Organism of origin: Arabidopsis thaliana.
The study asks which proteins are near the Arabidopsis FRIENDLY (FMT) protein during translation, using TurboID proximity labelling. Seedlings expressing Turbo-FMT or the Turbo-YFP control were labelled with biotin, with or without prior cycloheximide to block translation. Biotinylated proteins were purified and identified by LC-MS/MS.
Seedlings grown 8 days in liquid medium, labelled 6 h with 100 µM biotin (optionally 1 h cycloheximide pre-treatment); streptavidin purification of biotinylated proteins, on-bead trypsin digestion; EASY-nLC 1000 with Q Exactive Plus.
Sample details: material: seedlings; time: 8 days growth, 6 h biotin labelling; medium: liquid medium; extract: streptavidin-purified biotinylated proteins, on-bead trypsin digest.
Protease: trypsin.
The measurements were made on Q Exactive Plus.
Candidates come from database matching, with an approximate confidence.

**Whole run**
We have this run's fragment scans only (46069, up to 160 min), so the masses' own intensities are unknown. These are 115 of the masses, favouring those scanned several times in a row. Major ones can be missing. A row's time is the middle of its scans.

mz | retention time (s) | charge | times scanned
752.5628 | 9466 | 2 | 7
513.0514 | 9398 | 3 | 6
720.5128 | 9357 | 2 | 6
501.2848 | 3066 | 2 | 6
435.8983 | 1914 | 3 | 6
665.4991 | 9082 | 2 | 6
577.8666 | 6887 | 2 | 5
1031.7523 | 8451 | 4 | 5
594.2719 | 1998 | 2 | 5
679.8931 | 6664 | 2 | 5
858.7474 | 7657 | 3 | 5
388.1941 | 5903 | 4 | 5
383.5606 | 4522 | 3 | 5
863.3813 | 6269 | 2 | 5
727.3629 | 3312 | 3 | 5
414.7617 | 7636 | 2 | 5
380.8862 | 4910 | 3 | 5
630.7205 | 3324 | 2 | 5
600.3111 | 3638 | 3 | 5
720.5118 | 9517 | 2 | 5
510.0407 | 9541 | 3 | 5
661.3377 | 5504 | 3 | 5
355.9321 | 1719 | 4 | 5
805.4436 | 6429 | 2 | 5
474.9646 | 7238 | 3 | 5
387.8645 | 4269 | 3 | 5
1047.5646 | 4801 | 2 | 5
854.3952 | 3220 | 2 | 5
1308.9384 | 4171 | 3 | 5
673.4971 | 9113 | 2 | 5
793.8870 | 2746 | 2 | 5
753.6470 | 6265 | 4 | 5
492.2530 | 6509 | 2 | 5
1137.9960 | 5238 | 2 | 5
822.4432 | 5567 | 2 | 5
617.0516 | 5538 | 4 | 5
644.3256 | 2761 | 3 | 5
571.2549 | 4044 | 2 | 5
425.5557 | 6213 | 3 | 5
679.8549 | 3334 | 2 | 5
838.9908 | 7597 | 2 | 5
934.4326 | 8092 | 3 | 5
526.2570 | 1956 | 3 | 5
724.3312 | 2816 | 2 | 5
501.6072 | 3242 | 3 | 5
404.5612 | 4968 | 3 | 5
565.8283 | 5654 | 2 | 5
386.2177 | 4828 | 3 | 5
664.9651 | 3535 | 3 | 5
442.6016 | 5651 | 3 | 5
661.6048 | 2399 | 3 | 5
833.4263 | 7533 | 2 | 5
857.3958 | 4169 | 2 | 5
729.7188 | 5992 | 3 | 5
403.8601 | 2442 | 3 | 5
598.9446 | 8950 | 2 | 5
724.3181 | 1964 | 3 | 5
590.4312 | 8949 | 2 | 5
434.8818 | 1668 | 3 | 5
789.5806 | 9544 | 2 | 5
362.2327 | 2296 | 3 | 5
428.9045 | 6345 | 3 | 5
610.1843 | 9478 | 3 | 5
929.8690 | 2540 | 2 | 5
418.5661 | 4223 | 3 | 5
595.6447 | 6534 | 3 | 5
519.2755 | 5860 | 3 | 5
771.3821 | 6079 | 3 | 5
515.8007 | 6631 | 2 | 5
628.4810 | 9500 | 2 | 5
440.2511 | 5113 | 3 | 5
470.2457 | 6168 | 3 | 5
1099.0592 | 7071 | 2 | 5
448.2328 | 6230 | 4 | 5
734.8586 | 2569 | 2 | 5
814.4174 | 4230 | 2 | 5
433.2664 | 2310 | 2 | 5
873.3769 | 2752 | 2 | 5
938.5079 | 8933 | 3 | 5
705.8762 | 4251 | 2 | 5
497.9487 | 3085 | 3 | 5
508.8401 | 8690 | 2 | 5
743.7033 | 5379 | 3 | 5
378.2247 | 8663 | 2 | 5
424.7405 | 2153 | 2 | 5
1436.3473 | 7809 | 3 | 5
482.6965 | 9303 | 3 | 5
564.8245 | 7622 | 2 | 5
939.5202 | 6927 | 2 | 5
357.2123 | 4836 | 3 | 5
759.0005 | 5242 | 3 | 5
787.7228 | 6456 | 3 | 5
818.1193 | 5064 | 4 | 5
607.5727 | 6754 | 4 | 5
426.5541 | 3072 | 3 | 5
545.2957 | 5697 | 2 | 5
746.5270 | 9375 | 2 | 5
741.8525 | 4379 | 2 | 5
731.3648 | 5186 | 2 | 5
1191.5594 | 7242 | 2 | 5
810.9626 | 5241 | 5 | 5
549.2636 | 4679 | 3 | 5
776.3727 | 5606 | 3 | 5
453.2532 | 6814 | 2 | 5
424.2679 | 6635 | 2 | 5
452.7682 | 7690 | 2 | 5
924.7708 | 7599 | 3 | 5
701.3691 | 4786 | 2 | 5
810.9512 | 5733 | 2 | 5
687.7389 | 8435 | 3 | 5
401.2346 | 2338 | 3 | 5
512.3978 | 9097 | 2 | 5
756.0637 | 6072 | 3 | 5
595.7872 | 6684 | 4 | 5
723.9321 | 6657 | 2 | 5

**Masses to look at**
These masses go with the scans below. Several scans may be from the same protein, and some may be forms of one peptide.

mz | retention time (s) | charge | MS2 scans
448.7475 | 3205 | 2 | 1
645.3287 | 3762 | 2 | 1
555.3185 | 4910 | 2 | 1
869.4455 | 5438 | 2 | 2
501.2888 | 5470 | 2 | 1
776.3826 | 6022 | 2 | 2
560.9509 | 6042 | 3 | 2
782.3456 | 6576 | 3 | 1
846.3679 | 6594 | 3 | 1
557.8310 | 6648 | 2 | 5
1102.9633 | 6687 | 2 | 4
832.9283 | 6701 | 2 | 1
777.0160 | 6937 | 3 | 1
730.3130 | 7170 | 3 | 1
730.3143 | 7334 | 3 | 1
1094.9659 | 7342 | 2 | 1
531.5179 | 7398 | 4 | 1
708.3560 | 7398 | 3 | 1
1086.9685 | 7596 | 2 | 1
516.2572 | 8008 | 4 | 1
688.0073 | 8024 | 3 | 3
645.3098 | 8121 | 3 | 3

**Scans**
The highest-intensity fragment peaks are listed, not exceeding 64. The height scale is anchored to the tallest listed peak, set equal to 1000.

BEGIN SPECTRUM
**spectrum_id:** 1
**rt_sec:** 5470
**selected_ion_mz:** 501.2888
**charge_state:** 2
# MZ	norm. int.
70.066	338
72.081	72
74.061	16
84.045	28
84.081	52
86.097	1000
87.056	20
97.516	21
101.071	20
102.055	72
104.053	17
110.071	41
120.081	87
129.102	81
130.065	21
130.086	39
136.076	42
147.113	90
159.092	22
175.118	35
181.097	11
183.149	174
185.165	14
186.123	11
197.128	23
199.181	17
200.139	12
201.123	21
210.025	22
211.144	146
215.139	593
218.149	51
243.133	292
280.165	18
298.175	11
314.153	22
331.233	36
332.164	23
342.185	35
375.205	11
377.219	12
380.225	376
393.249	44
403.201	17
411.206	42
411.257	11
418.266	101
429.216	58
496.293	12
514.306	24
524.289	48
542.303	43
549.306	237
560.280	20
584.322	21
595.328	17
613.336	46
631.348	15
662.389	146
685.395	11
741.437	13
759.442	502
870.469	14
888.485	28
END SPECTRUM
Peak annotations: [(70.066, "imm. P"), (84.045, "imm. E-H2O"), (84.081, "imm. K-NH3"), (86.097, "imm. L/I"), (102.055, "imm. E"), (104.053, "imm. M"), (129.102, "y(1)-H2O"), (130.086, "y(1)-NH3"), (147.113, "y(1)"), (183.149, "int. PL-CO"), (200.139, "y(2)-H2O"), (201.123, "y(2)-NH3"), (211.144, "int. PL"), (215.139, "a(2)"), (218.149, "y(2)"), (243.133, "b(2)"), (314.153, "int. LMS-H2O"), (331.233, "y(3)"), (332.164, "int. LMS"), (342.185, "int. PLM"), (380.225, "y(7) 2+"), (403.201, "int. MSLA"), (418.266, "y(4)"), (429.216, "int. PLMS"), (542.303, "int. PLMSL"), (549.306, "y(5)"), (613.336, "int. PLMSLA"), (662.389, "y(6)"), (741.437, "y(7)-H2O"), (759.442, "y(7)"), (870.469, "y(8)-H2O"), (888.485, "y(8)")]
Candidate peptides:
- IEPLMSLAK | 99%
Protein: Acetyl-CoA carboxylase 1 (ACC1, Q38970)

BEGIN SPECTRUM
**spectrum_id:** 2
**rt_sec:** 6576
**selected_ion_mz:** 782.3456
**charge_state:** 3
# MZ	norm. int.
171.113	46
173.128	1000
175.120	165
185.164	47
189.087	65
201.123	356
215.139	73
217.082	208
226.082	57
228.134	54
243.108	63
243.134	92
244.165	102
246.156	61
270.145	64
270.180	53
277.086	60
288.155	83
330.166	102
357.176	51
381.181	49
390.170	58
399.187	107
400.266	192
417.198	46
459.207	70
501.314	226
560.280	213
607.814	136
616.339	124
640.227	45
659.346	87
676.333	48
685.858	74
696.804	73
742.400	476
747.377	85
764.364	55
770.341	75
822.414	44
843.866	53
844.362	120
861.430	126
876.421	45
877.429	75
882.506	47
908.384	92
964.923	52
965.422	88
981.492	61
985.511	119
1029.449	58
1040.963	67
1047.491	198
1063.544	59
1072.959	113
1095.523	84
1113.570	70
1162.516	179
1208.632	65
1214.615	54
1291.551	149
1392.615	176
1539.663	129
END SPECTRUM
Peak annotations: [(173.128, "a(2)"), (175.120, "y(1)"), (189.087, "int. SE-CO"), (201.123, "b(2)"), (215.139, "int. EL-CO"), (217.082, "int. SE"), (243.134, "int. EL"), (270.145, "b(3)-H2O"), (277.086, "int. EM[+15.9949]"), (288.155, "b(3)"), (330.166, "int. LSE"), (390.170, "int. LEM[+15.9949]"), (399.187, "b(4)-H2O"), (400.266, "y(3)"), (417.198, "b(4)"), (459.207, "int. SELE"), (501.314, "y(4)"), (616.339, "y(5)"), (696.804, "y(12) 2+"), (747.377, "y(6)"), (770.341, "y(13) 2+"), (843.866, "y(14) 2+"), (861.430, "y(7)"), (908.384, "y(15) 2+"), (964.923, "y(16) 2+"), (965.422, "y(16) 2+ iso1"), (1029.449, "y(17) 2+"), (1040.963, "y(18)-CH4SO 2+"), (1047.491, "y(9)"), (1072.959, "y(18) 2+"), (1162.516, "y(10)"), (1291.551, "y(11)"), (1392.615, "y(12)"), (1539.663, "y(13)")]
Candidate peptides:
- SLSELEM[+15.9949]FTEDGENMDTPKR | 99%
Protein: Acetyl-CoA carboxylase 1 (ACC1, Q38970)

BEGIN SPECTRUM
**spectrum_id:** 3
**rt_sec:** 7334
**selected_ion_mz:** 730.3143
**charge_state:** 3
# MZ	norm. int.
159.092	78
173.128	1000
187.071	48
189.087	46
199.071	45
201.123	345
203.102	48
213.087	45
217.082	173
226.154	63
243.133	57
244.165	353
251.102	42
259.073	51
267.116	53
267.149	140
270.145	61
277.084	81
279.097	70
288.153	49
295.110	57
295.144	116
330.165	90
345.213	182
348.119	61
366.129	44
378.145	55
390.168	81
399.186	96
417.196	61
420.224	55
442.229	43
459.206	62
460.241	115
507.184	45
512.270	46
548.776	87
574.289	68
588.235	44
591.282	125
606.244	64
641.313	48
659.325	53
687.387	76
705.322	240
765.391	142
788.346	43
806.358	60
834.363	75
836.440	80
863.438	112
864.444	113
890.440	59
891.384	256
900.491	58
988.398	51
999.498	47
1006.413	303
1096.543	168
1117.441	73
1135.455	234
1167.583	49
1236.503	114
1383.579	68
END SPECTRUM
Compared with scan 2, this peptide measures about 156.09 Da lighter. Recurring here: that scan's b(2), b(3) and b(4). Moved by the same mass: scan 2's y(3) to 244.165 (y(2) here), y(4) to 345.213 (y(3) here), y(5) to 460.241 (y(4) here), y(6) to 591.282 (y(5) here), y(7) to 705.322 (y(6) here).
Peak annotations: [(173.128, "a(2)"), (187.071, "int. GE"), (189.087, "int. SE-CO"), (199.071, "int. SE-H2O"), (201.123, "b(2)"), (217.082, "int. SE"), (226.154, "y(2)-H2O"), (243.133, "int. EL"), (244.165, "y(2)"), (259.073, "int. EM[+15.9949]-H2O"), (267.116, "int. M[+15.9949]F-CO"), (270.145, "b(3)-H2O"), (277.084, "int. EM[+15.9949]"), (288.153, "b(3)"), (295.110, "int. M[+15.9949]F"), (330.165, "int. LSE"), (345.213, "y(3)"), (348.119, "int. MDT"), (390.168, "int. LEM[+15.9949]"), (399.186, "b(4)-H2O"), (417.196, "b(4)"), (442.229, "y(4)-H2O"), (459.206, "int. SELE"), (460.241, "y(4)"), (512.270, "b(5)-H2O"), (591.282, "y(5)"), (641.313, "b(6)-H2O"), (659.325, "b(6)"), (705.322, "y(6)"), (788.346, "b(7)-H2O"), (806.358, "b(7)"), (834.363, "y(7)"), (891.384, "y(8)"), (988.398, "y(9)-H2O"), (1006.413, "y(9)"), (1117.441, "y(10)-H2O"), (1135.455, "y(10)"), (1236.503, "y(11)"), (1383.579, "y(12)")]
Candidate peptides:
- SLSELEM[+15.9949]FTEDGENMDTPK | 99%
Protein: Acetyl-CoA carboxylase 1 (ACC1, Q38970)

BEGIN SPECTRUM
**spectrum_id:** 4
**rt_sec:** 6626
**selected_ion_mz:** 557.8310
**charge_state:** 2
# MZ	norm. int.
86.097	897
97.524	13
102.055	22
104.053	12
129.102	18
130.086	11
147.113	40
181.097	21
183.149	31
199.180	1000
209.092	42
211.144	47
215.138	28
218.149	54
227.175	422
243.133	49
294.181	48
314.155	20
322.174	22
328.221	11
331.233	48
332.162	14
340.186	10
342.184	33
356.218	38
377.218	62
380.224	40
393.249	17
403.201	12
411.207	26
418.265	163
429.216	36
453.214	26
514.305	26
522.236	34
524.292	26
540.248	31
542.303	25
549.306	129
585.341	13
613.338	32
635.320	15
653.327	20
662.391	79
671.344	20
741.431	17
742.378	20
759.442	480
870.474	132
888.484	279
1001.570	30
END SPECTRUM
Compared with scan 1, this peptide measures about 113.08 Da heavier. The peaks in common include scan 1's y(2), y(3), y(4), y(5), y(6), y(7), y(7) 2+ and y(8). Shifted by that mass: scan 1's b(2) to 356.218 (b(3) here).
Peak annotations: [(86.097, "imm. L/I"), (102.055, "imm. E"), (104.053, "imm. M"), (129.102, "y(1)-H2O"), (130.086, "y(1)-NH3"), (147.113, "y(1)"), (183.149, "int. PL-CO"), (199.180, "a(2)"), (211.144, "int. PL"), (215.138, "int. IE-CO"), (218.149, "y(2)"), (227.175, "b(2)"), (243.133, "int. IE"), (314.155, "int. LMS-H2O"), (322.174, "int. IEP-H2O"), (328.221, "a(3)"), (331.233, "y(3)"), (332.162, "int. LMS"), (340.186, "int. IEP"), (342.184, "int. PLM"), (356.218, "b(3)"), (380.224, "y(7) 2+"), (403.201, "int. MSLA"), (418.265, "y(4)"), (429.216, "int. PLMS"), (542.303, "int. PLMSL"), (549.306, "y(5)"), (613.338, "int. PLMSLA"), (662.391, "y(6)"), (741.431, "y(7)-H2O"), (759.442, "y(7)"), (870.474, "y(8)-H2O"), (888.484, "y(8)"), (1001.570, "y(9)")]
Candidate peptides:
- LIEPLMSLAK | 99%
Protein: Acetyl-CoA carboxylase 1 (ACC1, Q38970)

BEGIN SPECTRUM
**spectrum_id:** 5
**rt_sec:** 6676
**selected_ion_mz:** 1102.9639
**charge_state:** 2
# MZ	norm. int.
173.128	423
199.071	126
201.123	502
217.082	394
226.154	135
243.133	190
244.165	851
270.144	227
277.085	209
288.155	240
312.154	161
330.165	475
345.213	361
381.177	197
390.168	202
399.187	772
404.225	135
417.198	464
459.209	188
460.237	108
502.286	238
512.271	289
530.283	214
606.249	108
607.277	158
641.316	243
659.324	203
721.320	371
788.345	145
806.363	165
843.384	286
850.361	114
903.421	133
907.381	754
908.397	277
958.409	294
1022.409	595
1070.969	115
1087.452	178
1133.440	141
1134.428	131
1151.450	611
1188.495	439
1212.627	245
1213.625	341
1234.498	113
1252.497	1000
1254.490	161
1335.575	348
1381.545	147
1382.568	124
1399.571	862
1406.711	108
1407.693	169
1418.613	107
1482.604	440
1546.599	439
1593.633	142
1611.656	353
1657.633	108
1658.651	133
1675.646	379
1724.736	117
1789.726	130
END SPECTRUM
Compared with scan 3, this peptide measures about 15.99 Da heavier. Shared peaks include that scan's b(2), b(3), b(4), b(6), b(7), y(2), y(3) and y(4). Shifted by that mass: scan 3's y(5) to 607.277, y(6) to 721.320, y(7) to 850.361, y(8) to 907.381, y(9) to 1022.409.
Peak annotations: [(173.128, "a(2)"), (199.071, "int. SE-H2O"), (201.123, "b(2)"), (217.082, "int. SE"), (226.154, "y(2)-H2O"), (243.133, "int. EL"), (244.165, "y(2)"), (270.144, "b(3)-H2O"), (277.085, "int. EM[+15.9949]"), (288.155, "b(3)"), (312.154, "int. LSE-H2O"), (330.165, "int. LSE"), (345.213, "y(3)"), (390.168, "int. LEM[+15.9949]"), (399.187, "b(4)-H2O"), (417.198, "b(4)"), (459.209, "int. SELE"), (460.237, "y(4)"), (502.286, "a(5)"), (512.271, "b(5)-H2O"), (530.283, "b(5)"), (607.277, "y(5)"), (641.316, "b(6)-H2O"), (659.324, "b(6)"), (721.320, "y(6)"), (788.345, "b(7)-H2O"), (806.363, "b(7)"), (843.384, "y(8)-CH4SO"), (850.361, "y(7)"), (907.381, "y(8)"), (958.409, "y(9)-CH4SO"), (1022.409, "y(9)"), (1070.969, "parent-CH4SO 2+"), (1087.452, "y(10)-CH4SO"), (1133.440, "y(10)-H2O"), (1134.428, "y(10)-NH3"), (1151.450, "y(10)"), (1188.495, "y(11)-CH4SO"), (1234.498, "y(11)-H2O"), (1252.497, "y(11)"), (1335.575, "y(12)-CH4SO"), (1381.545, "y(12)-H2O"), (1399.571, "y(12)"), (1482.604, "y(13)-CH4SO"), (1546.599, "y(13)"), (1611.656, "y(14)-CH4SO"), (1657.633, "y(14)-H2O"), (1675.646, "y(14)"), (1724.736, "y(15)-CH4SO")]
Candidate peptides:
- SLSELEM[+15.9949]FTEDGENM[+15.9949]DTPK | 99%
Protein: Acetyl-CoA carboxylase 1 (ACC1, Q38970)

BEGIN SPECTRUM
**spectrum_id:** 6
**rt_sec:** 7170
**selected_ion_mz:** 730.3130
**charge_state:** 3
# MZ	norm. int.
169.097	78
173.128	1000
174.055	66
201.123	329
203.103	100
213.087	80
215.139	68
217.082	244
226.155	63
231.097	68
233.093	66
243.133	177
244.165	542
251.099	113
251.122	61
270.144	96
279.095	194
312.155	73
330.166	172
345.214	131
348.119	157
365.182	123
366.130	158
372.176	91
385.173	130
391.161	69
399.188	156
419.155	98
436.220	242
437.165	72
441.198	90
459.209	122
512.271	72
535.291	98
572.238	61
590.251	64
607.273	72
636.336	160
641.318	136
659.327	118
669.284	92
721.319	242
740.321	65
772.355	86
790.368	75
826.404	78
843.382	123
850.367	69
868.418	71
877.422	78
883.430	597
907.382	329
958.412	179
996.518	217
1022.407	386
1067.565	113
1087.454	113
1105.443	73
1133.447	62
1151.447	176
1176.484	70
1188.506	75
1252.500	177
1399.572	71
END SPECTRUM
The same precursor as scan 3, but 3 min earlier. A modification may sit on another residue here, which would move the fragments between the two sites. The peaks in common include scan 3's b(2), b(6), y(2) and y(3).
Peak annotations: [(173.128, "a(2)"), (201.123, "b(2)"), (203.103, "int. TE-CO"), (213.087, "int. TE-H2O"), (215.139, "int. EL-CO"), (217.082, "int. SE"), (226.155, "y(2)-H2O"), (231.097, "int. TE"), (243.133, "int. EL"), (244.165, "y(2)"), (270.144, "b(3)-H2O"), (312.155, "int. LSE-H2O"), (330.166, "int. LSE"), (345.214, "y(3)"), (372.176, "int. ELE"), (399.188, "b(4)-H2O"), (459.209, "int. SELE"), (512.271, "b(5)-H2O"), (590.251, "y(5)-NH3"), (607.273, "y(5)"), (641.318, "b(6)-H2O"), (659.327, "b(6)"), (721.319, "y(6)"), (772.355, "b(7)-H2O"), (790.368, "b(7)"), (843.382, "y(8)-CH4SO"), (850.367, "y(7)"), (907.382, "y(8)"), (958.412, "y(9)-CH4SO"), (1022.407, "y(9)"), (1087.454, "y(10)-CH4SO"), (1133.447, "y(10)-H2O"), (1151.447, "y(10)"), (1188.506, "y(11)-CH4SO"), (1252.500, "y(11)"), (1399.572, "y(12)")]
Candidate peptides:
- SLSELEMFTEDGENM[+15.9949]DTPK | 99%
Protein: Acetyl-CoA carboxylase 1 (ACC1, Q38970)

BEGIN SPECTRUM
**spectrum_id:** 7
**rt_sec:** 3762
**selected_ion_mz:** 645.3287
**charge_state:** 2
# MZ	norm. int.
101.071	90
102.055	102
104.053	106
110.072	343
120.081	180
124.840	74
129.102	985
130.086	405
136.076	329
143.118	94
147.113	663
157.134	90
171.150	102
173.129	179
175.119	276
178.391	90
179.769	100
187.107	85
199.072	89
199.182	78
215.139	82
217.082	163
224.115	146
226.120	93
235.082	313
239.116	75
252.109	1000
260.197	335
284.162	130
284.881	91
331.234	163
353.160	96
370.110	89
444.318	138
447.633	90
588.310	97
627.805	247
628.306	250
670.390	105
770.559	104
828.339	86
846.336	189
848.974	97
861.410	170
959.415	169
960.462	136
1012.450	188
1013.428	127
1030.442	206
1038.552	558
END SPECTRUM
Peak annotations: [(102.055, "imm. E"), (110.072, "imm. H"), (129.102, "y(1)-H2O"), (130.086, "y(1)-NH3"), (136.076, "imm. Y"), (147.113, "y(1)"), (199.072, "int. SE-H2O"), (217.082, "int. SE"), (224.115, "a(2)"), (235.082, "b(2)-NH3"), (252.109, "b(2)"), (260.197, "y(2)"), (331.234, "y(3)"), (353.160, "b(3)"), (444.318, "y(4)"), (588.310, "y(10) 2+"), (846.336, "b(7)"), (959.415, "b(8)"), (1012.450, "b(9)-H2O"), (1013.428, "b(9)-NH3"), (1038.552, "y(9)")]
Candidate peptides:
- NHTNYSELALK | 99%
Protein: Acetyl-CoA carboxylase 1 (ACC1, Q38970)

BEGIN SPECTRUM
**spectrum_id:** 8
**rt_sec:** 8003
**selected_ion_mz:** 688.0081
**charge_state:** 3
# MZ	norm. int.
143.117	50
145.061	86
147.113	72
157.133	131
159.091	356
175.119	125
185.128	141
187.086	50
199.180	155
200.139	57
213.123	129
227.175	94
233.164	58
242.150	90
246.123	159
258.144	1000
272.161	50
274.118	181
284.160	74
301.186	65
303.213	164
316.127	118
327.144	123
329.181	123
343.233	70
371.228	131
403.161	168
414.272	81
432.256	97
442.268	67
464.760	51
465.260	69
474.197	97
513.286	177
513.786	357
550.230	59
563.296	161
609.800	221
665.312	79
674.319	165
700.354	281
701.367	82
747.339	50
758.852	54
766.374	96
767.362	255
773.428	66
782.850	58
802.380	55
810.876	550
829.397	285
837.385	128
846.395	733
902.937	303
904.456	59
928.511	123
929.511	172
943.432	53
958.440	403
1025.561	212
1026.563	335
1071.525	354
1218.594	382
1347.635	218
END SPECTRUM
Peak annotations: [(145.061, "b(2)"), (147.113, "y(1)"), (157.133, "int. LA-CO"), (159.091, "imm. W"), (185.128, "int. LA"), (199.180, "int. LL-CO"), (227.175, "int. LL"), (246.123, "int. SW-CO"), (258.144, "b(3)"), (272.161, "int. LAS"), (274.118, "int. SW"), (303.213, "y(2)"), (316.127, "int. WE"), (343.233, "a(4)"), (371.228, "b(4)"), (403.161, "int. SWE"), (414.272, "a(5)"), (432.256, "y(3)"), (442.268, "b(5)"), (474.197, "int. ASWE"), (550.230, "int. SWEF"), (563.296, "y(4)"), (609.800, "y(9) 2+"), (665.312, "y(10)-H2O 2+"), (674.319, "y(10) 2+"), (700.354, "y(5)"), (758.852, "y(11)-NH3 2+"), (767.362, "y(11) 2+"), (810.876, "y(12) 2+"), (829.397, "y(6)"), (837.385, "y(13)-H2O 2+"), (846.395, "y(13) 2+"), (902.937, "y(14) 2+"), (958.440, "y(7)"), (1071.525, "y(8)"), (1218.594, "y(9)"), (1347.635, "y(10)")]
Candidate peptides:
- SGLLASWEFLEEHMERK | 99%
Protein: Acetyl-CoA carboxylase 1 (ACC1, Q38970)

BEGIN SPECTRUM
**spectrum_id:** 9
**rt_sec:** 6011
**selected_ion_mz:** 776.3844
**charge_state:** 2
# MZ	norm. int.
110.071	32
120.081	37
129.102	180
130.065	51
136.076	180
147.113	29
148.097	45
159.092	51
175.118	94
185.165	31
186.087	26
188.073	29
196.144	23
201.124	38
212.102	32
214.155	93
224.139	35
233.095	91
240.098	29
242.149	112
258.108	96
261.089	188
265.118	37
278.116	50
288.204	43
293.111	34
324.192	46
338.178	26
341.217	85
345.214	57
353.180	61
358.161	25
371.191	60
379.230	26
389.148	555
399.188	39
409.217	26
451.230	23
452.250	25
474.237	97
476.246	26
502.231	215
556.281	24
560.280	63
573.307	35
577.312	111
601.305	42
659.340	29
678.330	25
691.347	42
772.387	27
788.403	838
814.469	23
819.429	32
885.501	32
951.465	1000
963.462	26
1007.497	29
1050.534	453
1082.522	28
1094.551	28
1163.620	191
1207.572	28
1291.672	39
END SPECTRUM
Peak annotations: [(136.076, "imm. Y"), (175.118, "y(1)"), (212.102, "int. PN"), (214.155, "int. QL-CO"), (233.095, "a(2)"), (240.098, "int. EQ-H2O"), (242.149, "int. QL"), (258.108, "int. EQ"), (261.089, "b(2)"), (338.178, "y(2)"), (341.217, "int. QLV"), (353.180, "int. EQL-H2O"), (371.191, "int. EQL"), (389.148, "b(3)"), (409.217, "y(3)"), (451.230, "int. PNPAA"), (474.237, "a(4)"), (502.231, "b(4)"), (560.280, "y(5)-NH3"), (573.307, "a(5)"), (577.312, "y(5)"), (601.305, "b(5)"), (691.347, "y(6)"), (788.403, "y(7)"), (951.465, "y(8)"), (1050.534, "y(9)"), (1163.620, "y(10)"), (1291.672, "y(11)")]
Candidate peptides:
- MEQLVYPNPAAYR | 99%
Protein: Acetyl-CoA carboxylase 1 (ACC1, Q38970) (or a close relative)

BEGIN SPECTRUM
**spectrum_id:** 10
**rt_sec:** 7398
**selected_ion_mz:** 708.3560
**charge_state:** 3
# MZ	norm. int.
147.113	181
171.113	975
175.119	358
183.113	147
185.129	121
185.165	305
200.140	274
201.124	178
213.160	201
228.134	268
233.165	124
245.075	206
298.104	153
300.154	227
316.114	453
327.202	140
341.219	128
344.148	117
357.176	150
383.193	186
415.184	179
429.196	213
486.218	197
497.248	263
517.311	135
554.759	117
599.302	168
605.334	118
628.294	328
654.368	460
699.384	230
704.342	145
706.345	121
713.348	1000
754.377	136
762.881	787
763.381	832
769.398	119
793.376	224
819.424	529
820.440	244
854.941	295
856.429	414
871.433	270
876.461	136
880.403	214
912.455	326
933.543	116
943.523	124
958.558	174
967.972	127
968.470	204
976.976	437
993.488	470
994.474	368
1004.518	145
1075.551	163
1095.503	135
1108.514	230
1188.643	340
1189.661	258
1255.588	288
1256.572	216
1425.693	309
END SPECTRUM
Peak annotations: [(171.113, "b(2)"), (175.119, "y(1)"), (185.129, "int. AL"), (185.165, "int. LV-CO"), (213.160, "int. LV"), (245.075, "int. ED"), (298.104, "int. EDA-H2O"), (300.154, "b(3)"), (316.114, "int. EDA"), (341.219, "int. ALVG"), (344.148, "int. VED"), (415.184, "b(4)"), (429.196, "int. EDAL"), (486.218, "b(5)"), (497.248, "y(8) 2+"), (517.311, "y(4)"), (554.759, "y(9) 2+"), (599.302, "b(6)"), (628.294, "y(10) 2+"), (654.368, "y(5)"), (704.342, "y(12)-H2O 2+"), (713.348, "y(12) 2+"), (754.377, "y(13)-NH3 2+"), (762.881, "y(13) 2+"), (763.381, "y(13) 2+ iso1"), (769.398, "y(6)"), (819.424, "y(14) 2+"), (854.941, "y(15) 2+"), (856.429, "y(7)"), (912.455, "y(16) 2+"), (967.972, "y(17)-H2O 2+"), (968.470, "y(17)-NH3 2+"), (976.976, "y(17) 2+"), (993.488, "y(8)"), (1108.514, "y(9)"), (1255.588, "y(10)"), (1425.693, "y(12)")]
Candidate peptides:
- AVEDALVGLFDHSDHTLQR | 99%
Protein: Acetyl-CoA carboxylase 1 (ACC1, Q38970) (or a close relative)

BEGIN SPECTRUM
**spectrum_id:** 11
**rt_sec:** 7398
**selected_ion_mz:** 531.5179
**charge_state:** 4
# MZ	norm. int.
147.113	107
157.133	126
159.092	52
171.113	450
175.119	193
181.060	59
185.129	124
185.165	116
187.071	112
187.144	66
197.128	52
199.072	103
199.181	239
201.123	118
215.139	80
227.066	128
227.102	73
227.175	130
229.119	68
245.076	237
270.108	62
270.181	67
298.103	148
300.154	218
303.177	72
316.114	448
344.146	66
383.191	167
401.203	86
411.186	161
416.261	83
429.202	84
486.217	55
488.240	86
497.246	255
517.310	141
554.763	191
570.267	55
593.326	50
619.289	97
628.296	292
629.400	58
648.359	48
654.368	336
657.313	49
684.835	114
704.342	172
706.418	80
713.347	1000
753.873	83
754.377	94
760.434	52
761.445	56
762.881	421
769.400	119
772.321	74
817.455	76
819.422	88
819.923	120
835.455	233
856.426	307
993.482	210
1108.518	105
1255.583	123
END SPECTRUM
The same neutral mass as scan 10, at another charge and at about the same time. Recurring here: that scan's y(8) 2+, y(9), y(9) 2+, y(10), y(10) 2+, y(12) 2+, y(13) 2+ and y(14) 2+.
Peak annotations: [(157.133, "int. AL-CO"), (171.113, "b(2)"), (175.119, "y(1)"), (185.129, "int. AL"), (187.071, "int. DA"), (187.144, "int. TL-CO"), (197.128, "int. TL-H2O"), (201.123, "int. VE-CO"), (215.139, "int. TL"), (227.066, "int. ED-H2O"), (229.119, "int. VE"), (245.076, "int. ED"), (270.181, "int. LVG"), (298.103, "int. EDA-H2O"), (300.154, "b(3)"), (303.177, "y(2)"), (316.114, "int. EDA"), (344.146, "int. VED"), (416.261, "y(3)"), (486.217, "b(5)"), (488.240, "y(8)-H2O 2+"), (497.246, "y(8) 2+"), (517.310, "y(4)"), (554.763, "y(9) 2+"), (619.289, "y(10)-H2O 2+"), (628.296, "y(10) 2+"), (654.368, "y(5)"), (684.835, "y(11) 2+"), (704.342, "y(12)-H2O 2+"), (713.347, "y(12) 2+"), (753.873, "y(13)-H2O 2+"), (754.377, "y(13)-H2O 2+ iso1"), (762.881, "y(13) 2+"), (769.400, "y(6)"), (819.422, "y(14) 2+"), (819.923, "y(14) 2+ iso1"), (856.426, "y(7)"), (993.482, "y(8)"), (1108.518, "y(9)"), (1255.583, "y(10)")]
Candidate peptides:
- AVEDALVGLFDHSDHTLQR | 99%
Protein: Acetyl-CoA carboxylase 1 (ACC1, Q38970) (or a close relative)

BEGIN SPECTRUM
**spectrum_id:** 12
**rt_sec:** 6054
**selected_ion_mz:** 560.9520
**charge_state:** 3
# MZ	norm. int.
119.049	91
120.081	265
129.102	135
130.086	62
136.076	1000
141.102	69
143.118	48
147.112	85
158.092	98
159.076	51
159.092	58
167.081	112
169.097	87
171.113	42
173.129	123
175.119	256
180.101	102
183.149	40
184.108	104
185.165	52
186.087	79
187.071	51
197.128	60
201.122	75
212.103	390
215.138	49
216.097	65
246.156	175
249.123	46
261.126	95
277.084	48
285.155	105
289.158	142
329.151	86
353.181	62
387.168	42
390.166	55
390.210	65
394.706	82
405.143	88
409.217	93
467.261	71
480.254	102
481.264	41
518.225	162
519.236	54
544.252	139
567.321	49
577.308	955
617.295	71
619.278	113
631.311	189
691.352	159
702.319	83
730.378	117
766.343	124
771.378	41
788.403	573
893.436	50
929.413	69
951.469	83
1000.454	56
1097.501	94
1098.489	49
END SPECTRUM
Compared with scan 9, this peptide measures about 129.08 Da heavier. Shared peaks include that scan's y(1), y(3), y(5), y(6), y(7) and y(8). Shifted by that mass: that scan's b(2) to 390.166 (b(3) here), b(3) to 518.225 (b(4) here), b(4) to 631.311 (b(5) here), b(5) to 730.378 (b(6) here).
Peak annotations: [(136.076, "imm. Y"), (141.102, "int. PA-CO"), (158.092, "y(1)-NH3"), (169.097, "int. PA"), (175.119, "y(1)"), (184.108, "int. PN-CO"), (197.128, "b(2)-CH4SO"), (212.103, "int. PN"), (261.126, "b(2)"), (277.084, "int. M[+15.9949]E"), (289.158, "y(5) 2+"), (390.166, "b(3)"), (394.706, "y(7) 2+"), (405.143, "int. M[+15.9949]EQ"), (409.217, "y(3)"), (480.254, "y(4)"), (518.225, "b(4)"), (577.308, "y(5)"), (631.311, "b(5)"), (691.352, "y(6)"), (730.378, "b(6)"), (771.378, "y(7)-NH3"), (788.403, "y(7)"), (893.436, "b(7)"), (951.469, "y(8)")]
Candidate peptides:
- LM[+15.9949]EQLVYPNPAAYR | 98%
Protein: Acetyl-CoA carboxylase 1 (ACC1, Q38970) (or a close relative)

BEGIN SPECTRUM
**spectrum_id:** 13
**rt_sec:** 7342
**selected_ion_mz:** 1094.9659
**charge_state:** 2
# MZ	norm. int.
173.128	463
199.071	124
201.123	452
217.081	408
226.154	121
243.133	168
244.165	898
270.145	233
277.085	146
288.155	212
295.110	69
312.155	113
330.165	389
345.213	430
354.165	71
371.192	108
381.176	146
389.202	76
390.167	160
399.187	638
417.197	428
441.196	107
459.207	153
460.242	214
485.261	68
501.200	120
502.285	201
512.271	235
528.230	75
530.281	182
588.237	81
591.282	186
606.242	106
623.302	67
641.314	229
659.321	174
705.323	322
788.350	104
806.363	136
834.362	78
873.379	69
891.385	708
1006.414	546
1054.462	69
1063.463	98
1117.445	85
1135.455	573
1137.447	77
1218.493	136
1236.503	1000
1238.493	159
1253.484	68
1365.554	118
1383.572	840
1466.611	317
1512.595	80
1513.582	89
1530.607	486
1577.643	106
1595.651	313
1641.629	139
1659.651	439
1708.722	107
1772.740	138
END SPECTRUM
Same neutral mass as scan 6, in a different charge state, but 3 min later. A modification may sit on another residue here, which would move the fragments between the two sites. Recurring here: scan 6's b(2), b(6), y(2) and y(3).
Peak annotations: [(173.128, "a(2)"), (199.071, "int. SE-H2O"), (201.123, "b(2)"), (217.081, "int. SE"), (226.154, "y(2)-H2O"), (243.133, "int. EL"), (244.165, "y(2)"), (270.145, "b(3)-H2O"), (277.085, "int. EM[+15.9949]"), (288.155, "b(3)"), (295.110, "int. M[+15.9949]F"), (312.155, "int. LSE-H2O"), (330.165, "int. LSE"), (345.213, "y(3)"), (389.202, "a(4)"), (390.167, "int. LEM[+15.9949]"), (399.187, "b(4)-H2O"), (417.197, "b(4)"), (459.207, "int. SELE"), (460.242, "y(4)"), (502.285, "a(5)"), (512.271, "b(5)-H2O"), (530.281, "b(5)"), (591.282, "y(5)"), (641.314, "b(6)-H2O"), (659.321, "b(6)"), (705.323, "y(6)"), (788.350, "b(7)-H2O"), (806.363, "b(7)"), (834.362, "y(7)"), (873.379, "y(8)-H2O"), (891.385, "y(8)"), (1006.414, "y(9)"), (1117.445, "y(10)-H2O"), (1135.455, "y(10)"), (1218.493, "y(11)-H2O"), (1236.503, "y(11)"), (1365.554, "y(12)-H2O"), (1383.572, "y(12)"), (1466.611, "y(13)-CH4SO"), (1512.595, "y(13)-H2O"), (1513.582, "y(13)-NH3"), (1530.607, "y(13)"), (1595.651, "y(14)-CH4SO"), (1641.629, "y(14)-H2O"), (1659.651, "y(14)"), (1772.740, "y(15)")]
Candidate peptides:
- SLSELEM[+15.9949]FTEDGENMDTPK | 99%
Protein: Acetyl-CoA carboxylase 1 (ACC1, Q38970)

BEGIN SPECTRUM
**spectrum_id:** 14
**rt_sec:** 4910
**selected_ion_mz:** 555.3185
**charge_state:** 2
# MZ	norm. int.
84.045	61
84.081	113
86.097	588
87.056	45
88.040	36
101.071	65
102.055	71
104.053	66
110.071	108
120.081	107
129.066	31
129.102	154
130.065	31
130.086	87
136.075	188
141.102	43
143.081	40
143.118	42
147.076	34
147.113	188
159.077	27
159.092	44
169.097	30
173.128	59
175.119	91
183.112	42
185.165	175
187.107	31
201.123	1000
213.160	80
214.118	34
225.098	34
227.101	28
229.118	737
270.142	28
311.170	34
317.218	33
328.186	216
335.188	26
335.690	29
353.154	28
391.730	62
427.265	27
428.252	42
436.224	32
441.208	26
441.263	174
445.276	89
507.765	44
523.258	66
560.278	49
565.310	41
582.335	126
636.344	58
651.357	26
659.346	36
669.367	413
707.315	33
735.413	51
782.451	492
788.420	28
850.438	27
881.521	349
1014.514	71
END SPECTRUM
Peak annotations: [(84.045, "imm. Q-NH3"), (84.081, "imm. K-NH3"), (86.097, "imm. L/I"), (88.040, "a(1)"), (101.071, "imm. Q"), (110.071, "imm. H"), (129.102, "y(1)-H2O"), (130.086, "y(1)-NH3"), (147.113, "y(1)"), (185.165, "int. IV-CO"), (201.123, "a(2)"), (213.160, "int. IV"), (225.098, "int. SH"), (229.118, "b(2)"), (317.218, "y(3)"), (328.186, "b(3)"), (335.188, "y(6) 2+"), (353.154, "int. SHQ"), (391.730, "y(7) 2+"), (427.265, "y(4)-H2O"), (428.252, "y(4)-NH3"), (445.276, "y(4)"), (565.310, "y(5)-NH3"), (582.335, "y(5)"), (651.357, "y(6)-H2O"), (669.367, "y(6)"), (782.451, "y(7)"), (850.438, "b(8)"), (881.521, "y(8)")]
Candidate peptides:
- DIVLSHQGIK | 99%
Protein: Acetyl-CoA carboxylase 1 (ACC1, Q38970)

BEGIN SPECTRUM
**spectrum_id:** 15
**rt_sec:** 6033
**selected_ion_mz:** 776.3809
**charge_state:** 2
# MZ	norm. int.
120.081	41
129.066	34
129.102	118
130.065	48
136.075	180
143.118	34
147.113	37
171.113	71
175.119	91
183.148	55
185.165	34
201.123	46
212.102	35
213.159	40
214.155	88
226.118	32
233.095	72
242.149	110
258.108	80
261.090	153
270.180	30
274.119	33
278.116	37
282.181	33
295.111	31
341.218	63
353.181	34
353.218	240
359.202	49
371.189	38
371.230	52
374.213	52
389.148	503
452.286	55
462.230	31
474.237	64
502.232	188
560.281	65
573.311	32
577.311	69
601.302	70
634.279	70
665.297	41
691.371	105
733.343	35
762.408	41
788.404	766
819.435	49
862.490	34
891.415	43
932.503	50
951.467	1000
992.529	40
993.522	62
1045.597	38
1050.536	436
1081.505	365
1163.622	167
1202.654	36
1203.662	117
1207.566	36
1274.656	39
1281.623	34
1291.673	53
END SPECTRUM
Same precursor as scan 9 and at about the same time. The peaks in common include scan 9's b(5), y(1), y(5), y(7), y(8), y(9), y(10) and y(11).
Peak annotations: [(136.075, "imm. Y"), (175.119, "y(1)"), (185.165, "int. LV-CO"), (212.102, "int. PN"), (213.159, "int. LV"), (214.155, "int. QL-CO"), (233.095, "a(2)"), (242.149, "int. QL"), (258.108, "int. EQ"), (261.090, "b(2)"), (341.218, "int. QLV"), (389.148, "b(3)"), (474.237, "a(4)"), (502.232, "b(4)"), (560.281, "y(5)-NH3"), (577.311, "y(5)"), (601.302, "b(5)"), (788.404, "y(7)"), (951.467, "y(8)"), (1050.536, "y(9)"), (1163.622, "y(10)"), (1274.656, "y(11)-NH3"), (1291.673, "y(11)")]
Candidate peptides:
- MEQLVYPNPAAYR | 90%
Protein: Acetyl-CoA carboxylase 1 (ACC1, Q38970) (or a close relative)

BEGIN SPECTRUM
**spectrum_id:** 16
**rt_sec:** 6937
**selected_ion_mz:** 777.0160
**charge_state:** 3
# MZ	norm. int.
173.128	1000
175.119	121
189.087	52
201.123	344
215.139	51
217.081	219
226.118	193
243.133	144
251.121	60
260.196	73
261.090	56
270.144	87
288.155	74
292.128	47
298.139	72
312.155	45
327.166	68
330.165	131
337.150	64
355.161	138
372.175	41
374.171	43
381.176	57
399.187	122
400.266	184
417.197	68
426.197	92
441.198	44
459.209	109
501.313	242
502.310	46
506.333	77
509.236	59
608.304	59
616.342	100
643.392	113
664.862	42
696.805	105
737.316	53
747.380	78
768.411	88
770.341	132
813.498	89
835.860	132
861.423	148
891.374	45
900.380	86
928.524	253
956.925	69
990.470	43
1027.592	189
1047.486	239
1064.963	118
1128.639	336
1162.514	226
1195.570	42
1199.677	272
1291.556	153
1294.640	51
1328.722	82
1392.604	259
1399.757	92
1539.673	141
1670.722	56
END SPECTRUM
Against scan 2, this peptide measures about 15.99 Da lighter. Recurring here: that scan's y(7), y(9), y(10), y(11), y(12), y(12) 2+, y(13) and y(13) 2+. Shifted by that mass, divided by the ion's charge: that scan's y(14) 2+ to 835.860, y(15) 2+ to 900.380, y(16) 2+ to 956.925, y(18) 2+ to 1064.963.
Peak annotations: [(173.128, "a(2)"), (175.119, "y(1)"), (189.087, "int. SE-CO"), (201.123, "b(2)"), (215.139, "int. EL-CO"), (217.081, "int. SE"), (243.133, "int. EL"), (261.090, "int. EM"), (270.144, "b(3)-H2O"), (288.155, "b(3)"), (312.155, "int. LSE-H2O"), (330.165, "int. LSE"), (372.175, "int. ELE"), (374.171, "int. LEM"), (399.187, "b(4)-H2O"), (400.266, "y(3)"), (417.197, "b(4)"), (459.209, "int. SELE"), (501.313, "y(4)"), (616.342, "y(5)"), (696.805, "y(12) 2+"), (747.380, "y(6)"), (770.341, "y(13) 2+"), (835.860, "y(14) 2+"), (861.423, "y(7)"), (891.374, "y(15)-H2O 2+"), (900.380, "y(15) 2+"), (956.925, "y(16) 2+"), (990.470, "y(8)"), (1047.486, "y(9)"), (1064.963, "y(18) 2+"), (1162.514, "y(10)"), (1291.556, "y(11)"), (1392.604, "y(12)"), (1539.673, "y(13)"), (1670.722, "y(14)")]
Candidate peptides:
- SLSELEMFTEDGENMDTPKR | 99%
Protein: Acetyl-CoA carboxylase 1 (ACC1, Q38970)
Probably co-isolated: GPAEATVDAVHFVLK, charge 2, m/z 777.42; its peaks: b(3) 226.118, y(2) 260.196, b(4) 355.161, b(5) 426.197, y(4) 506.333, y(5) 643.392, y(7) 813.498, y(8) 928.524, y(9) 1027.592, y(10) 1128.639, b(12) 1195.570, y(11) 1199.677, b(13) 1294.640, y(12) 1328.722, y(13) 1399.757

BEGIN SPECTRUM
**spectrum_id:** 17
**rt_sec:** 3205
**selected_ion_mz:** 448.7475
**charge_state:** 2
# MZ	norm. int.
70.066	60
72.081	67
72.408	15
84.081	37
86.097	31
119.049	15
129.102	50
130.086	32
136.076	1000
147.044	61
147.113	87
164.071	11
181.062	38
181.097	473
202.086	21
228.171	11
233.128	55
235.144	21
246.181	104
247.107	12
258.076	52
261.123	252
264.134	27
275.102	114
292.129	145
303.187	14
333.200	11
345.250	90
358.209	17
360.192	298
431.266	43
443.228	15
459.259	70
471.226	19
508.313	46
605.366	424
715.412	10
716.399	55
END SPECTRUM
Peak annotations: [(70.066, "imm. P"), (72.081, "imm. V"), (84.081, "imm. K-NH3"), (129.102, "y(1)-H2O"), (130.086, "y(1)-NH3"), (136.076, "imm. Y"), (147.113, "y(1)"), (228.171, "y(2)-H2O"), (233.128, "int. PY-CO"), (246.181, "y(2)"), (261.123, "int. PY"), (264.134, "a(2)"), (275.102, "b(2)-NH3"), (292.129, "b(2)"), (303.187, "y(5) 2+"), (345.250, "y(3)"), (360.192, "int. PYV"), (459.259, "int. PYVV"), (508.313, "y(4)"), (605.366, "y(5)"), (716.399, "y(6)-NH3")]
Candidate peptides:
- YQPYVVK | 99%
Protein: Acetyl-CoA carboxylase 1 (ACC1, Q38970) (or a close relative)

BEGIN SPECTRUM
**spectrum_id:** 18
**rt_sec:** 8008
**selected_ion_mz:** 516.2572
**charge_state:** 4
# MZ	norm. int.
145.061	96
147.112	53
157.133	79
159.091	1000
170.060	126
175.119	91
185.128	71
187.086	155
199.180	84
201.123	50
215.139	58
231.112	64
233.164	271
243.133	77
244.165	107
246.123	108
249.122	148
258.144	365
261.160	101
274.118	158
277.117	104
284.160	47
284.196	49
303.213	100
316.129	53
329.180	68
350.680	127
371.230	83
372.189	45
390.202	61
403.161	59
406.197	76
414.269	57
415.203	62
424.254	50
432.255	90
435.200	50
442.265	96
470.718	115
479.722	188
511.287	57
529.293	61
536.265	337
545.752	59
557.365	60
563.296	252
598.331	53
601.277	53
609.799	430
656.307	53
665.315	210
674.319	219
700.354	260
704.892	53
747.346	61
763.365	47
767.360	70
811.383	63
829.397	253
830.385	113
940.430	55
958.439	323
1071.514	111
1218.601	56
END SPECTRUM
Same neutral mass as scan 8, at another charge and at about the same time. Recurring here: scan 8's y(5), y(6), y(7), y(8), y(9), y(9) 2+, y(10) 2+ and y(11) 2+.
Peak annotations: [(145.061, "b(2)"), (147.112, "y(1)"), (157.133, "int. LA-CO"), (159.091, "imm. W"), (185.128, "int. LA"), (215.139, "int. LE-CO"), (233.164, "int. FL-CO"), (243.133, "int. LE"), (246.123, "int. SW-CO"), (249.122, "int. EF-CO"), (258.144, "b(3)"), (261.160, "int. FL"), (274.118, "int. SW"), (277.117, "int. EF"), (284.196, "int. GLL"), (303.213, "y(2)"), (316.129, "int. WE"), (350.680, "y(5) 2+"), (371.230, "b(4)"), (372.189, "int. EFL-H2O"), (390.202, "int. EFL"), (403.161, "int. SWE"), (406.197, "y(6)-H2O 2+"), (414.269, "a(5)"), (415.203, "y(6) 2+"), (424.254, "b(5)-H2O"), (432.255, "y(3)"), (442.265, "b(5)"), (470.718, "y(7)-H2O 2+"), (479.722, "y(7) 2+"), (511.287, "b(6)-H2O"), (529.293, "b(6)"), (536.265, "y(8) 2+"), (563.296, "y(4)"), (609.799, "y(9) 2+"), (665.315, "y(10)-H2O 2+"), (674.319, "y(10) 2+"), (700.354, "y(5)"), (767.360, "y(11) 2+"), (811.383, "y(6)-H2O"), (829.397, "y(6)"), (940.430, "y(7)-H2O"), (958.439, "y(7)"), (1071.514, "y(8)"), (1218.601, "y(9)")]
Candidate peptides:
- SGLLASWEFLEEHMERK | 99%
Protein: Acetyl-CoA carboxylase 1 (ACC1, Q38970)

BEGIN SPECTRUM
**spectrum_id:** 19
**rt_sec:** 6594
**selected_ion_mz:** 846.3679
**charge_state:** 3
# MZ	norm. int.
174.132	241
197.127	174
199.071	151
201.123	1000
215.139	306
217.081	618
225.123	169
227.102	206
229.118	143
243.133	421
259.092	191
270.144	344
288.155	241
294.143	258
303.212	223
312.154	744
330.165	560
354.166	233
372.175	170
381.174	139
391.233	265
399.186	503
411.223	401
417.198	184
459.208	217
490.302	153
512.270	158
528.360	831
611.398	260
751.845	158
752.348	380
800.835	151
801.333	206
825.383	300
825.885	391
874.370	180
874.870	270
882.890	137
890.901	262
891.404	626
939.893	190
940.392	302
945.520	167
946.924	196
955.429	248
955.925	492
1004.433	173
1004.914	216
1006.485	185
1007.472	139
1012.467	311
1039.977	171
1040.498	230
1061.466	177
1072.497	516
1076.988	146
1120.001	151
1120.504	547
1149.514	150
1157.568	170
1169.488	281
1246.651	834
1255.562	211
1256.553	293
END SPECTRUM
Against scan 16, this peptide measures about 208.06 Da heavier. Shared peaks include that scan's b(2), b(3) and b(4). Moved by the same mass, divided by the ion's charge: scan 16's y(12) 2+ to 800.835 (y(13) 2+ here), y(13) 2+ to 874.370 (y(14) 2+ here), y(14) 2+ to 939.893 (y(15) 2+ here).
Peak annotations: [(201.123, "b(2)"), (270.144, "b(3)-H2O"), (288.155, "b(3)"), (303.212, "y(2)"), (312.154, "int. LSE-H2O"), (330.165, "int. LSE"), (354.166, "int. ELE-H2O"), (372.175, "int. ELE"), (399.186, "b(4)-H2O"), (417.198, "b(4)"), (459.208, "int. SELE"), (512.270, "b(5)-H2O"), (528.360, "y(4)"), (611.398, "y(5)-H3PO4"), (751.845, "y(13)-H3PO4 2+"), (800.835, "y(13) 2+"), (801.333, "y(13) 2+ iso1"), (825.383, "y(14)-H3PO4 2+"), (825.885, "y(14)-H3PO4 2+ iso1"), (874.370, "y(14) 2+"), (874.870, "y(14) 2+ iso1"), (890.901, "y(15)-H3PO4 2+"), (939.893, "y(15) 2+"), (940.392, "y(15) 2+ iso1"), (1120.001, "y(19)-H3PO4 2+"), (1149.514, "b(10)-H2O"), (1157.568, "y(10)-H3PO4")]
Candidate peptides:
- SLSELEMFTEDGENMDT[+79.9663]PKRK | 95%
Protein: Acetyl-CoA carboxylase 1 (ACC1, Q38970)

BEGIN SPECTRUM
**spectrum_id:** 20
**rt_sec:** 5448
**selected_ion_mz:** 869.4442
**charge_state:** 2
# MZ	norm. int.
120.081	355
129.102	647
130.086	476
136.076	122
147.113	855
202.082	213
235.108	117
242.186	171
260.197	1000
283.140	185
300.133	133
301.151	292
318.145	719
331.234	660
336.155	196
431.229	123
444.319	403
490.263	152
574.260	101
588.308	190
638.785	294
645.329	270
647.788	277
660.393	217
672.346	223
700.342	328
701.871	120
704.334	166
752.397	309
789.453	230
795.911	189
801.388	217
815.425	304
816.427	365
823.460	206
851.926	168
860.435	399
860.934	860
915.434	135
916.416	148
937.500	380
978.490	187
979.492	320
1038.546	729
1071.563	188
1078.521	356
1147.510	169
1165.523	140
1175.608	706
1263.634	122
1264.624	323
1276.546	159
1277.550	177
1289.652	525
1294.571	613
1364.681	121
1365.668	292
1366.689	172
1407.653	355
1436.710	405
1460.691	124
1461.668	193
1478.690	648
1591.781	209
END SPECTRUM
Against scan 7, this peptide measures about 448.23 Da heavier. Recurring here: scan 7's y(1), y(2), y(3), y(4), y(9) and y(10) 2+. Moved by the same mass: that scan's b(2) to 700.342 (b(6) here), b(3) to 801.388 (b(7) here), b(7) to 1294.571 (b(11) here), b(8) to 1407.653 (b(12) here).
Peak annotations: [(120.081, "imm. F"), (129.102, "y(1)-H2O"), (130.086, "y(1)-NH3"), (136.076, "imm. Y"), (147.113, "y(1)"), (235.108, "b(2)"), (242.186, "y(2)-H2O"), (260.197, "y(2)"), (318.145, "b(3)-H2O"), (331.234, "y(3)"), (336.155, "b(3)"), (431.229, "b(4)-H2O"), (444.319, "y(4)"), (574.260, "b(10)-H2O 2+"), (588.308, "y(10) 2+"), (638.785, "b(11)-H2O 2+"), (645.329, "y(11) 2+"), (647.788, "b(11) 2+"), (660.393, "y(6)"), (672.346, "a(6)"), (700.342, "b(6)"), (701.871, "y(12) 2+"), (704.334, "b(12) 2+"), (752.397, "y(13) 2+"), (795.911, "y(14) 2+"), (801.388, "b(7)"), (823.460, "y(7)"), (860.435, "parent-H2O 2+"), (860.934, "parent-NH3 2+"), (915.434, "b(8)"), (937.500, "y(8)"), (1038.546, "y(9)"), (1147.510, "b(10)-H2O"), (1165.523, "b(10)"), (1175.608, "y(10)"), (1277.550, "b(11)-NH3"), (1289.652, "y(11)"), (1294.571, "b(11)"), (1407.653, "b(12)"), (1460.691, "b(13)-H2O"), (1461.668, "b(13)-NH3"), (1478.690, "b(13)"), (1591.781, "b(14)")]
Candidate peptides:
- FSTLNHTNYSELALK | 99%
Protein: Acetyl-CoA carboxylase 1 (ACC1, Q38970)

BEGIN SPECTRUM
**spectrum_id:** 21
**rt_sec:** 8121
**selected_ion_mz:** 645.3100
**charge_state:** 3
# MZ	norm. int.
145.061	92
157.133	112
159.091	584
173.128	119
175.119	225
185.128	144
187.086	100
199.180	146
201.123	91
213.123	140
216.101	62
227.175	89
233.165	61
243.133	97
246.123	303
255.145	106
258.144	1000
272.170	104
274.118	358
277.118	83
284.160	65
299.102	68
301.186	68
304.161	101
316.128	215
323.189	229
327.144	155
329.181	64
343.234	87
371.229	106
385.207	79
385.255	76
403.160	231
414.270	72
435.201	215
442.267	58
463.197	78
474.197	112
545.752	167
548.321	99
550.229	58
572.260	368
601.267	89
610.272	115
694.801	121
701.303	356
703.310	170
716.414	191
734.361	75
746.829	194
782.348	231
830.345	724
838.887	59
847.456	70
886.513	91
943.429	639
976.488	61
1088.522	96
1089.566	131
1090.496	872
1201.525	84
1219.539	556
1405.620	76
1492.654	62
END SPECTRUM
Relative to scan 18, the neutral mass is about 128.09 Da lighter. The peaks in common include scan 18's b(2), b(3), b(4) and b(5). Moved by the same mass: scan 18's y(2) to 175.119 (y(1) here), y(3) to 304.161 (y(2) here), y(4) to 435.201 (y(3) here), y(5) to 572.260 (y(4) here), y(6) to 701.303 (y(5) here).
Peak annotations: [(145.061, "b(2)"), (157.133, "int. LA-CO"), (159.091, "imm. W"), (175.119, "y(1)"), (185.128, "int. LA"), (199.180, "int. LL-CO"), (227.175, "int. LL"), (243.133, "int. LE"), (246.123, "int. SW-CO"), (258.144, "b(3)"), (274.118, "int. SW"), (277.118, "int. EF"), (304.161, "y(2)"), (316.128, "int. WE"), (343.234, "a(4)"), (371.229, "b(4)"), (403.160, "int. SWE"), (414.270, "a(5)"), (435.201, "y(3)"), (442.267, "b(5)"), (463.197, "int. WEF"), (474.197, "int. ASWE"), (545.752, "y(8) 2+"), (550.229, "int. SWEF"), (572.260, "y(4)"), (601.267, "y(9)-H2O 2+"), (610.272, "y(9) 2+"), (694.801, "y(10)-NH3 2+"), (701.303, "y(5)"), (703.310, "y(10) 2+"), (746.829, "y(11) 2+"), (782.348, "y(12) 2+"), (830.345, "y(6)"), (838.887, "y(13) 2+"), (943.429, "y(7)"), (1090.496, "y(8)"), (1201.525, "y(9)-H2O"), (1219.539, "y(9)"), (1405.620, "y(10)"), (1492.654, "y(11)")]
Candidate peptides:
- SGLLASWEFLEEHMER | 99%
Protein: Acetyl-CoA carboxylase 1 (ACC1, Q38970)

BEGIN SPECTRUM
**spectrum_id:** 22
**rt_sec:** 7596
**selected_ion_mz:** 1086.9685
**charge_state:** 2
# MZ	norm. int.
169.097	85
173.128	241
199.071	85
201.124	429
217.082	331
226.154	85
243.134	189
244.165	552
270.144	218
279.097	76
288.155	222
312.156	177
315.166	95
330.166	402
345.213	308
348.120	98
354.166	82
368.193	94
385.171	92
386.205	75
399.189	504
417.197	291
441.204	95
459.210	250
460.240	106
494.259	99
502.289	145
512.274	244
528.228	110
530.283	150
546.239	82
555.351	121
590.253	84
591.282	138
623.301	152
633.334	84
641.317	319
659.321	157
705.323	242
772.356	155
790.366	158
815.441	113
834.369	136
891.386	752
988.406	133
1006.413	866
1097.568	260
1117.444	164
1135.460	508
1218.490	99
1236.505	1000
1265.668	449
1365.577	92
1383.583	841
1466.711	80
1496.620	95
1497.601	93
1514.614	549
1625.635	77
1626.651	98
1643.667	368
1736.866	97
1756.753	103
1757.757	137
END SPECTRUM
Compared with scan 6, the neutral mass is about 15.99 Da lighter. Shared peaks include scan 6's b(2), b(6), b(7), y(2) and y(3). Shifted by that mass: scan 6's y(5) to 591.282, y(6) to 705.323, y(7) to 834.369, y(8) to 891.386, y(9) to 1006.413.
Peak annotations: [(173.128, "a(2)"), (199.071, "int. SE-H2O"), (201.124, "b(2)"), (217.082, "int. SE"), (226.154, "y(2)-H2O"), (243.134, "int. EL"), (244.165, "y(2)"), (270.144, "b(3)-H2O"), (288.155, "b(3)"), (312.156, "int. LSE-H2O"), (330.166, "int. LSE"), (345.213, "y(3)"), (348.120, "int. MDT"), (399.189, "b(4)-H2O"), (417.197, "b(4)"), (459.210, "int. SELE"), (460.240, "y(4)"), (502.289, "a(5)"), (512.274, "b(5)-H2O"), (530.283, "b(5)"), (591.282, "y(5)"), (641.317, "b(6)-H2O"), (659.321, "b(6)"), (705.323, "y(6)"), (772.356, "b(7)-H2O"), (790.366, "b(7)"), (834.369, "y(7)"), (891.386, "y(8)"), (988.406, "y(9)-H2O"), (1006.413, "y(9)"), (1117.444, "y(10)-H2O"), (1135.460, "y(10)"), (1218.490, "y(11)-H2O"), (1236.505, "y(11)"), (1365.577, "y(12)-H2O"), (1383.583, "y(12)"), (1496.620, "y(13)-H2O"), (1497.601, "y(13)-NH3"), (1514.614, "y(13)"), (1625.635, "y(14)-H2O"), (1626.651, "y(14)-H2O iso1"), (1643.667, "y(14)"), (1756.753, "y(15)"), (1757.757, "y(15) iso1")]
Candidate peptides:
- SLSELEMFTEDGENMDTPK | 99%
Protein: Acetyl-CoA carboxylase 1 (ACC1, Q38970)

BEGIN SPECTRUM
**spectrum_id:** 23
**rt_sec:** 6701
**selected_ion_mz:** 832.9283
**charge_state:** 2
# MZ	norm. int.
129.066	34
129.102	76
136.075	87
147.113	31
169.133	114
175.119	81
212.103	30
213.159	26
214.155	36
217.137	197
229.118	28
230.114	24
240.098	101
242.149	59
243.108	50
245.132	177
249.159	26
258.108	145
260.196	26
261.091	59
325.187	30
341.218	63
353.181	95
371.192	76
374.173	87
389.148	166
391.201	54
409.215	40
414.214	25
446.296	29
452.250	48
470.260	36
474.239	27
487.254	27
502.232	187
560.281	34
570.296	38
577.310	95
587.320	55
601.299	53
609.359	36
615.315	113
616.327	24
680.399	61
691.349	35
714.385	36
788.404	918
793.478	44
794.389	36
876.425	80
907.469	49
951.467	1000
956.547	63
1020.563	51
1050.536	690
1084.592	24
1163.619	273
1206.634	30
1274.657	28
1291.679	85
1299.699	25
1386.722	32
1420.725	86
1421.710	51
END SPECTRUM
Relative to scan 12, the neutral mass is about 15.99 Da lighter. The peaks in common include scan 12's y(1), y(3), y(5), y(6), y(7) and y(8). Shifted by that mass: that scan's b(2) to 245.132, b(3) to 374.173, b(4) to 502.232, b(5) to 615.315, b(6) to 714.385.
Peak annotations: [(136.075, "imm. Y"), (175.119, "y(1)"), (212.103, "int. PN"), (213.159, "int. LV"), (214.155, "int. QL-CO"), (217.137, "a(2)"), (230.114, "int. EQ-CO"), (240.098, "int. EQ-H2O"), (242.149, "int. QL"), (245.132, "b(2)"), (258.108, "int. EQ"), (261.091, "int. ME"), (341.218, "int. QLV"), (353.181, "int. EQL-H2O"), (371.192, "int. EQL"), (374.173, "b(3)"), (389.148, "int. MEQ"), (409.215, "y(3)"), (470.260, "int. EQLV"), (474.239, "a(4)"), (502.232, "b(4)"), (560.281, "y(5)-NH3"), (577.310, "y(5)"), (587.320, "a(5)"), (615.315, "b(5)"), (691.349, "y(6)"), (714.385, "b(6)"), (788.404, "y(7)"), (951.467, "y(8)"), (1050.536, "y(9)"), (1163.619, "y(10)"), (1274.657, "y(11)-NH3"), (1291.679, "y(11)"), (1420.725, "y(12)")]
Candidate peptides:
- LMEQLVYPNPAAYR | 99%
Protein: Acetyl-CoA carboxylase 1 (ACC1, Q38970) (or a close relative)

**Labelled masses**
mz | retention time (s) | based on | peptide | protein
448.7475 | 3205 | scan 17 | YQPYVVK | ACC1 (or a close relative)
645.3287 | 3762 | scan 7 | NHTNYSELALK | ACC1
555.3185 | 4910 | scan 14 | DIVLSHQGIK | ACC1
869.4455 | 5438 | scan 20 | FSTLNHTNYSELALK | ACC1
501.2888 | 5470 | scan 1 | IEPLMSLAK | ACC1
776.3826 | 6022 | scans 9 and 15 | MEQLVYPNPAAYR | ACC1 (or a close relative)
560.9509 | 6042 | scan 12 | LM[+15.9949]EQLVYPNPAAYR | ACC1 (or a close relative)
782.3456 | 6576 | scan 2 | SLSELEM[+15.9949]FTEDGENMDTPKR | ACC1
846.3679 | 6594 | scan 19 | SLSELEMFTEDGENMDT[+79.9663]PKRK | ACC1
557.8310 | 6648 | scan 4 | LIEPLMSLAK | ACC1
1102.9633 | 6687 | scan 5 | SLSELEM[+15.9949]FTEDGENM[+15.9949]DTPK | ACC1
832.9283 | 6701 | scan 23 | LMEQLVYPNPAAYR | ACC1 (or a close relative)
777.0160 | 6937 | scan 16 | SLSELEMFTEDGENMDTPKR | ACC1
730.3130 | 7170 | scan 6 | SLSELEMFTEDGENM[+15.9949]DTPK | ACC1
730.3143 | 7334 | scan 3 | SLSELEM[+15.9949]FTEDGENMDTPK | ACC1
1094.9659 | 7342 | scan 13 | SLSELEM[+15.9949]FTEDGENMDTPK | ACC1
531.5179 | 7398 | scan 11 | AVEDALVGLFDHSDHTLQR | ACC1 (or a close relative)
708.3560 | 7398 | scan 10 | AVEDALVGLFDHSDHTLQR | ACC1 (or a close relative)
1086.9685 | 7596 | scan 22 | SLSELEMFTEDGENMDTPK | ACC1
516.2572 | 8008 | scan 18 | SGLLASWEFLEEHMERK | ACC1
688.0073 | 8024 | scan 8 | SGLLASWEFLEEHMERK | ACC1
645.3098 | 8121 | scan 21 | SGLLASWEFLEEHMER | ACC1

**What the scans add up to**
- Scans 1, 2, 3, 4, 5, 6, 7, 8, 9, 10, 11, 12, 13, 14, 15, 16, 17, 18, 19, 20, 21, 22 and 23: 14 peptides of Acetyl-CoA carboxylase 1 (ACC1, Q38970). These scans cover residues 882-891, 944-953, 962-975, 981-995, 1015-1035, 1051-1069, 1080-1086 and 1096-1112 of its 2254 residues. 4 of the peptides could also come from a close relative.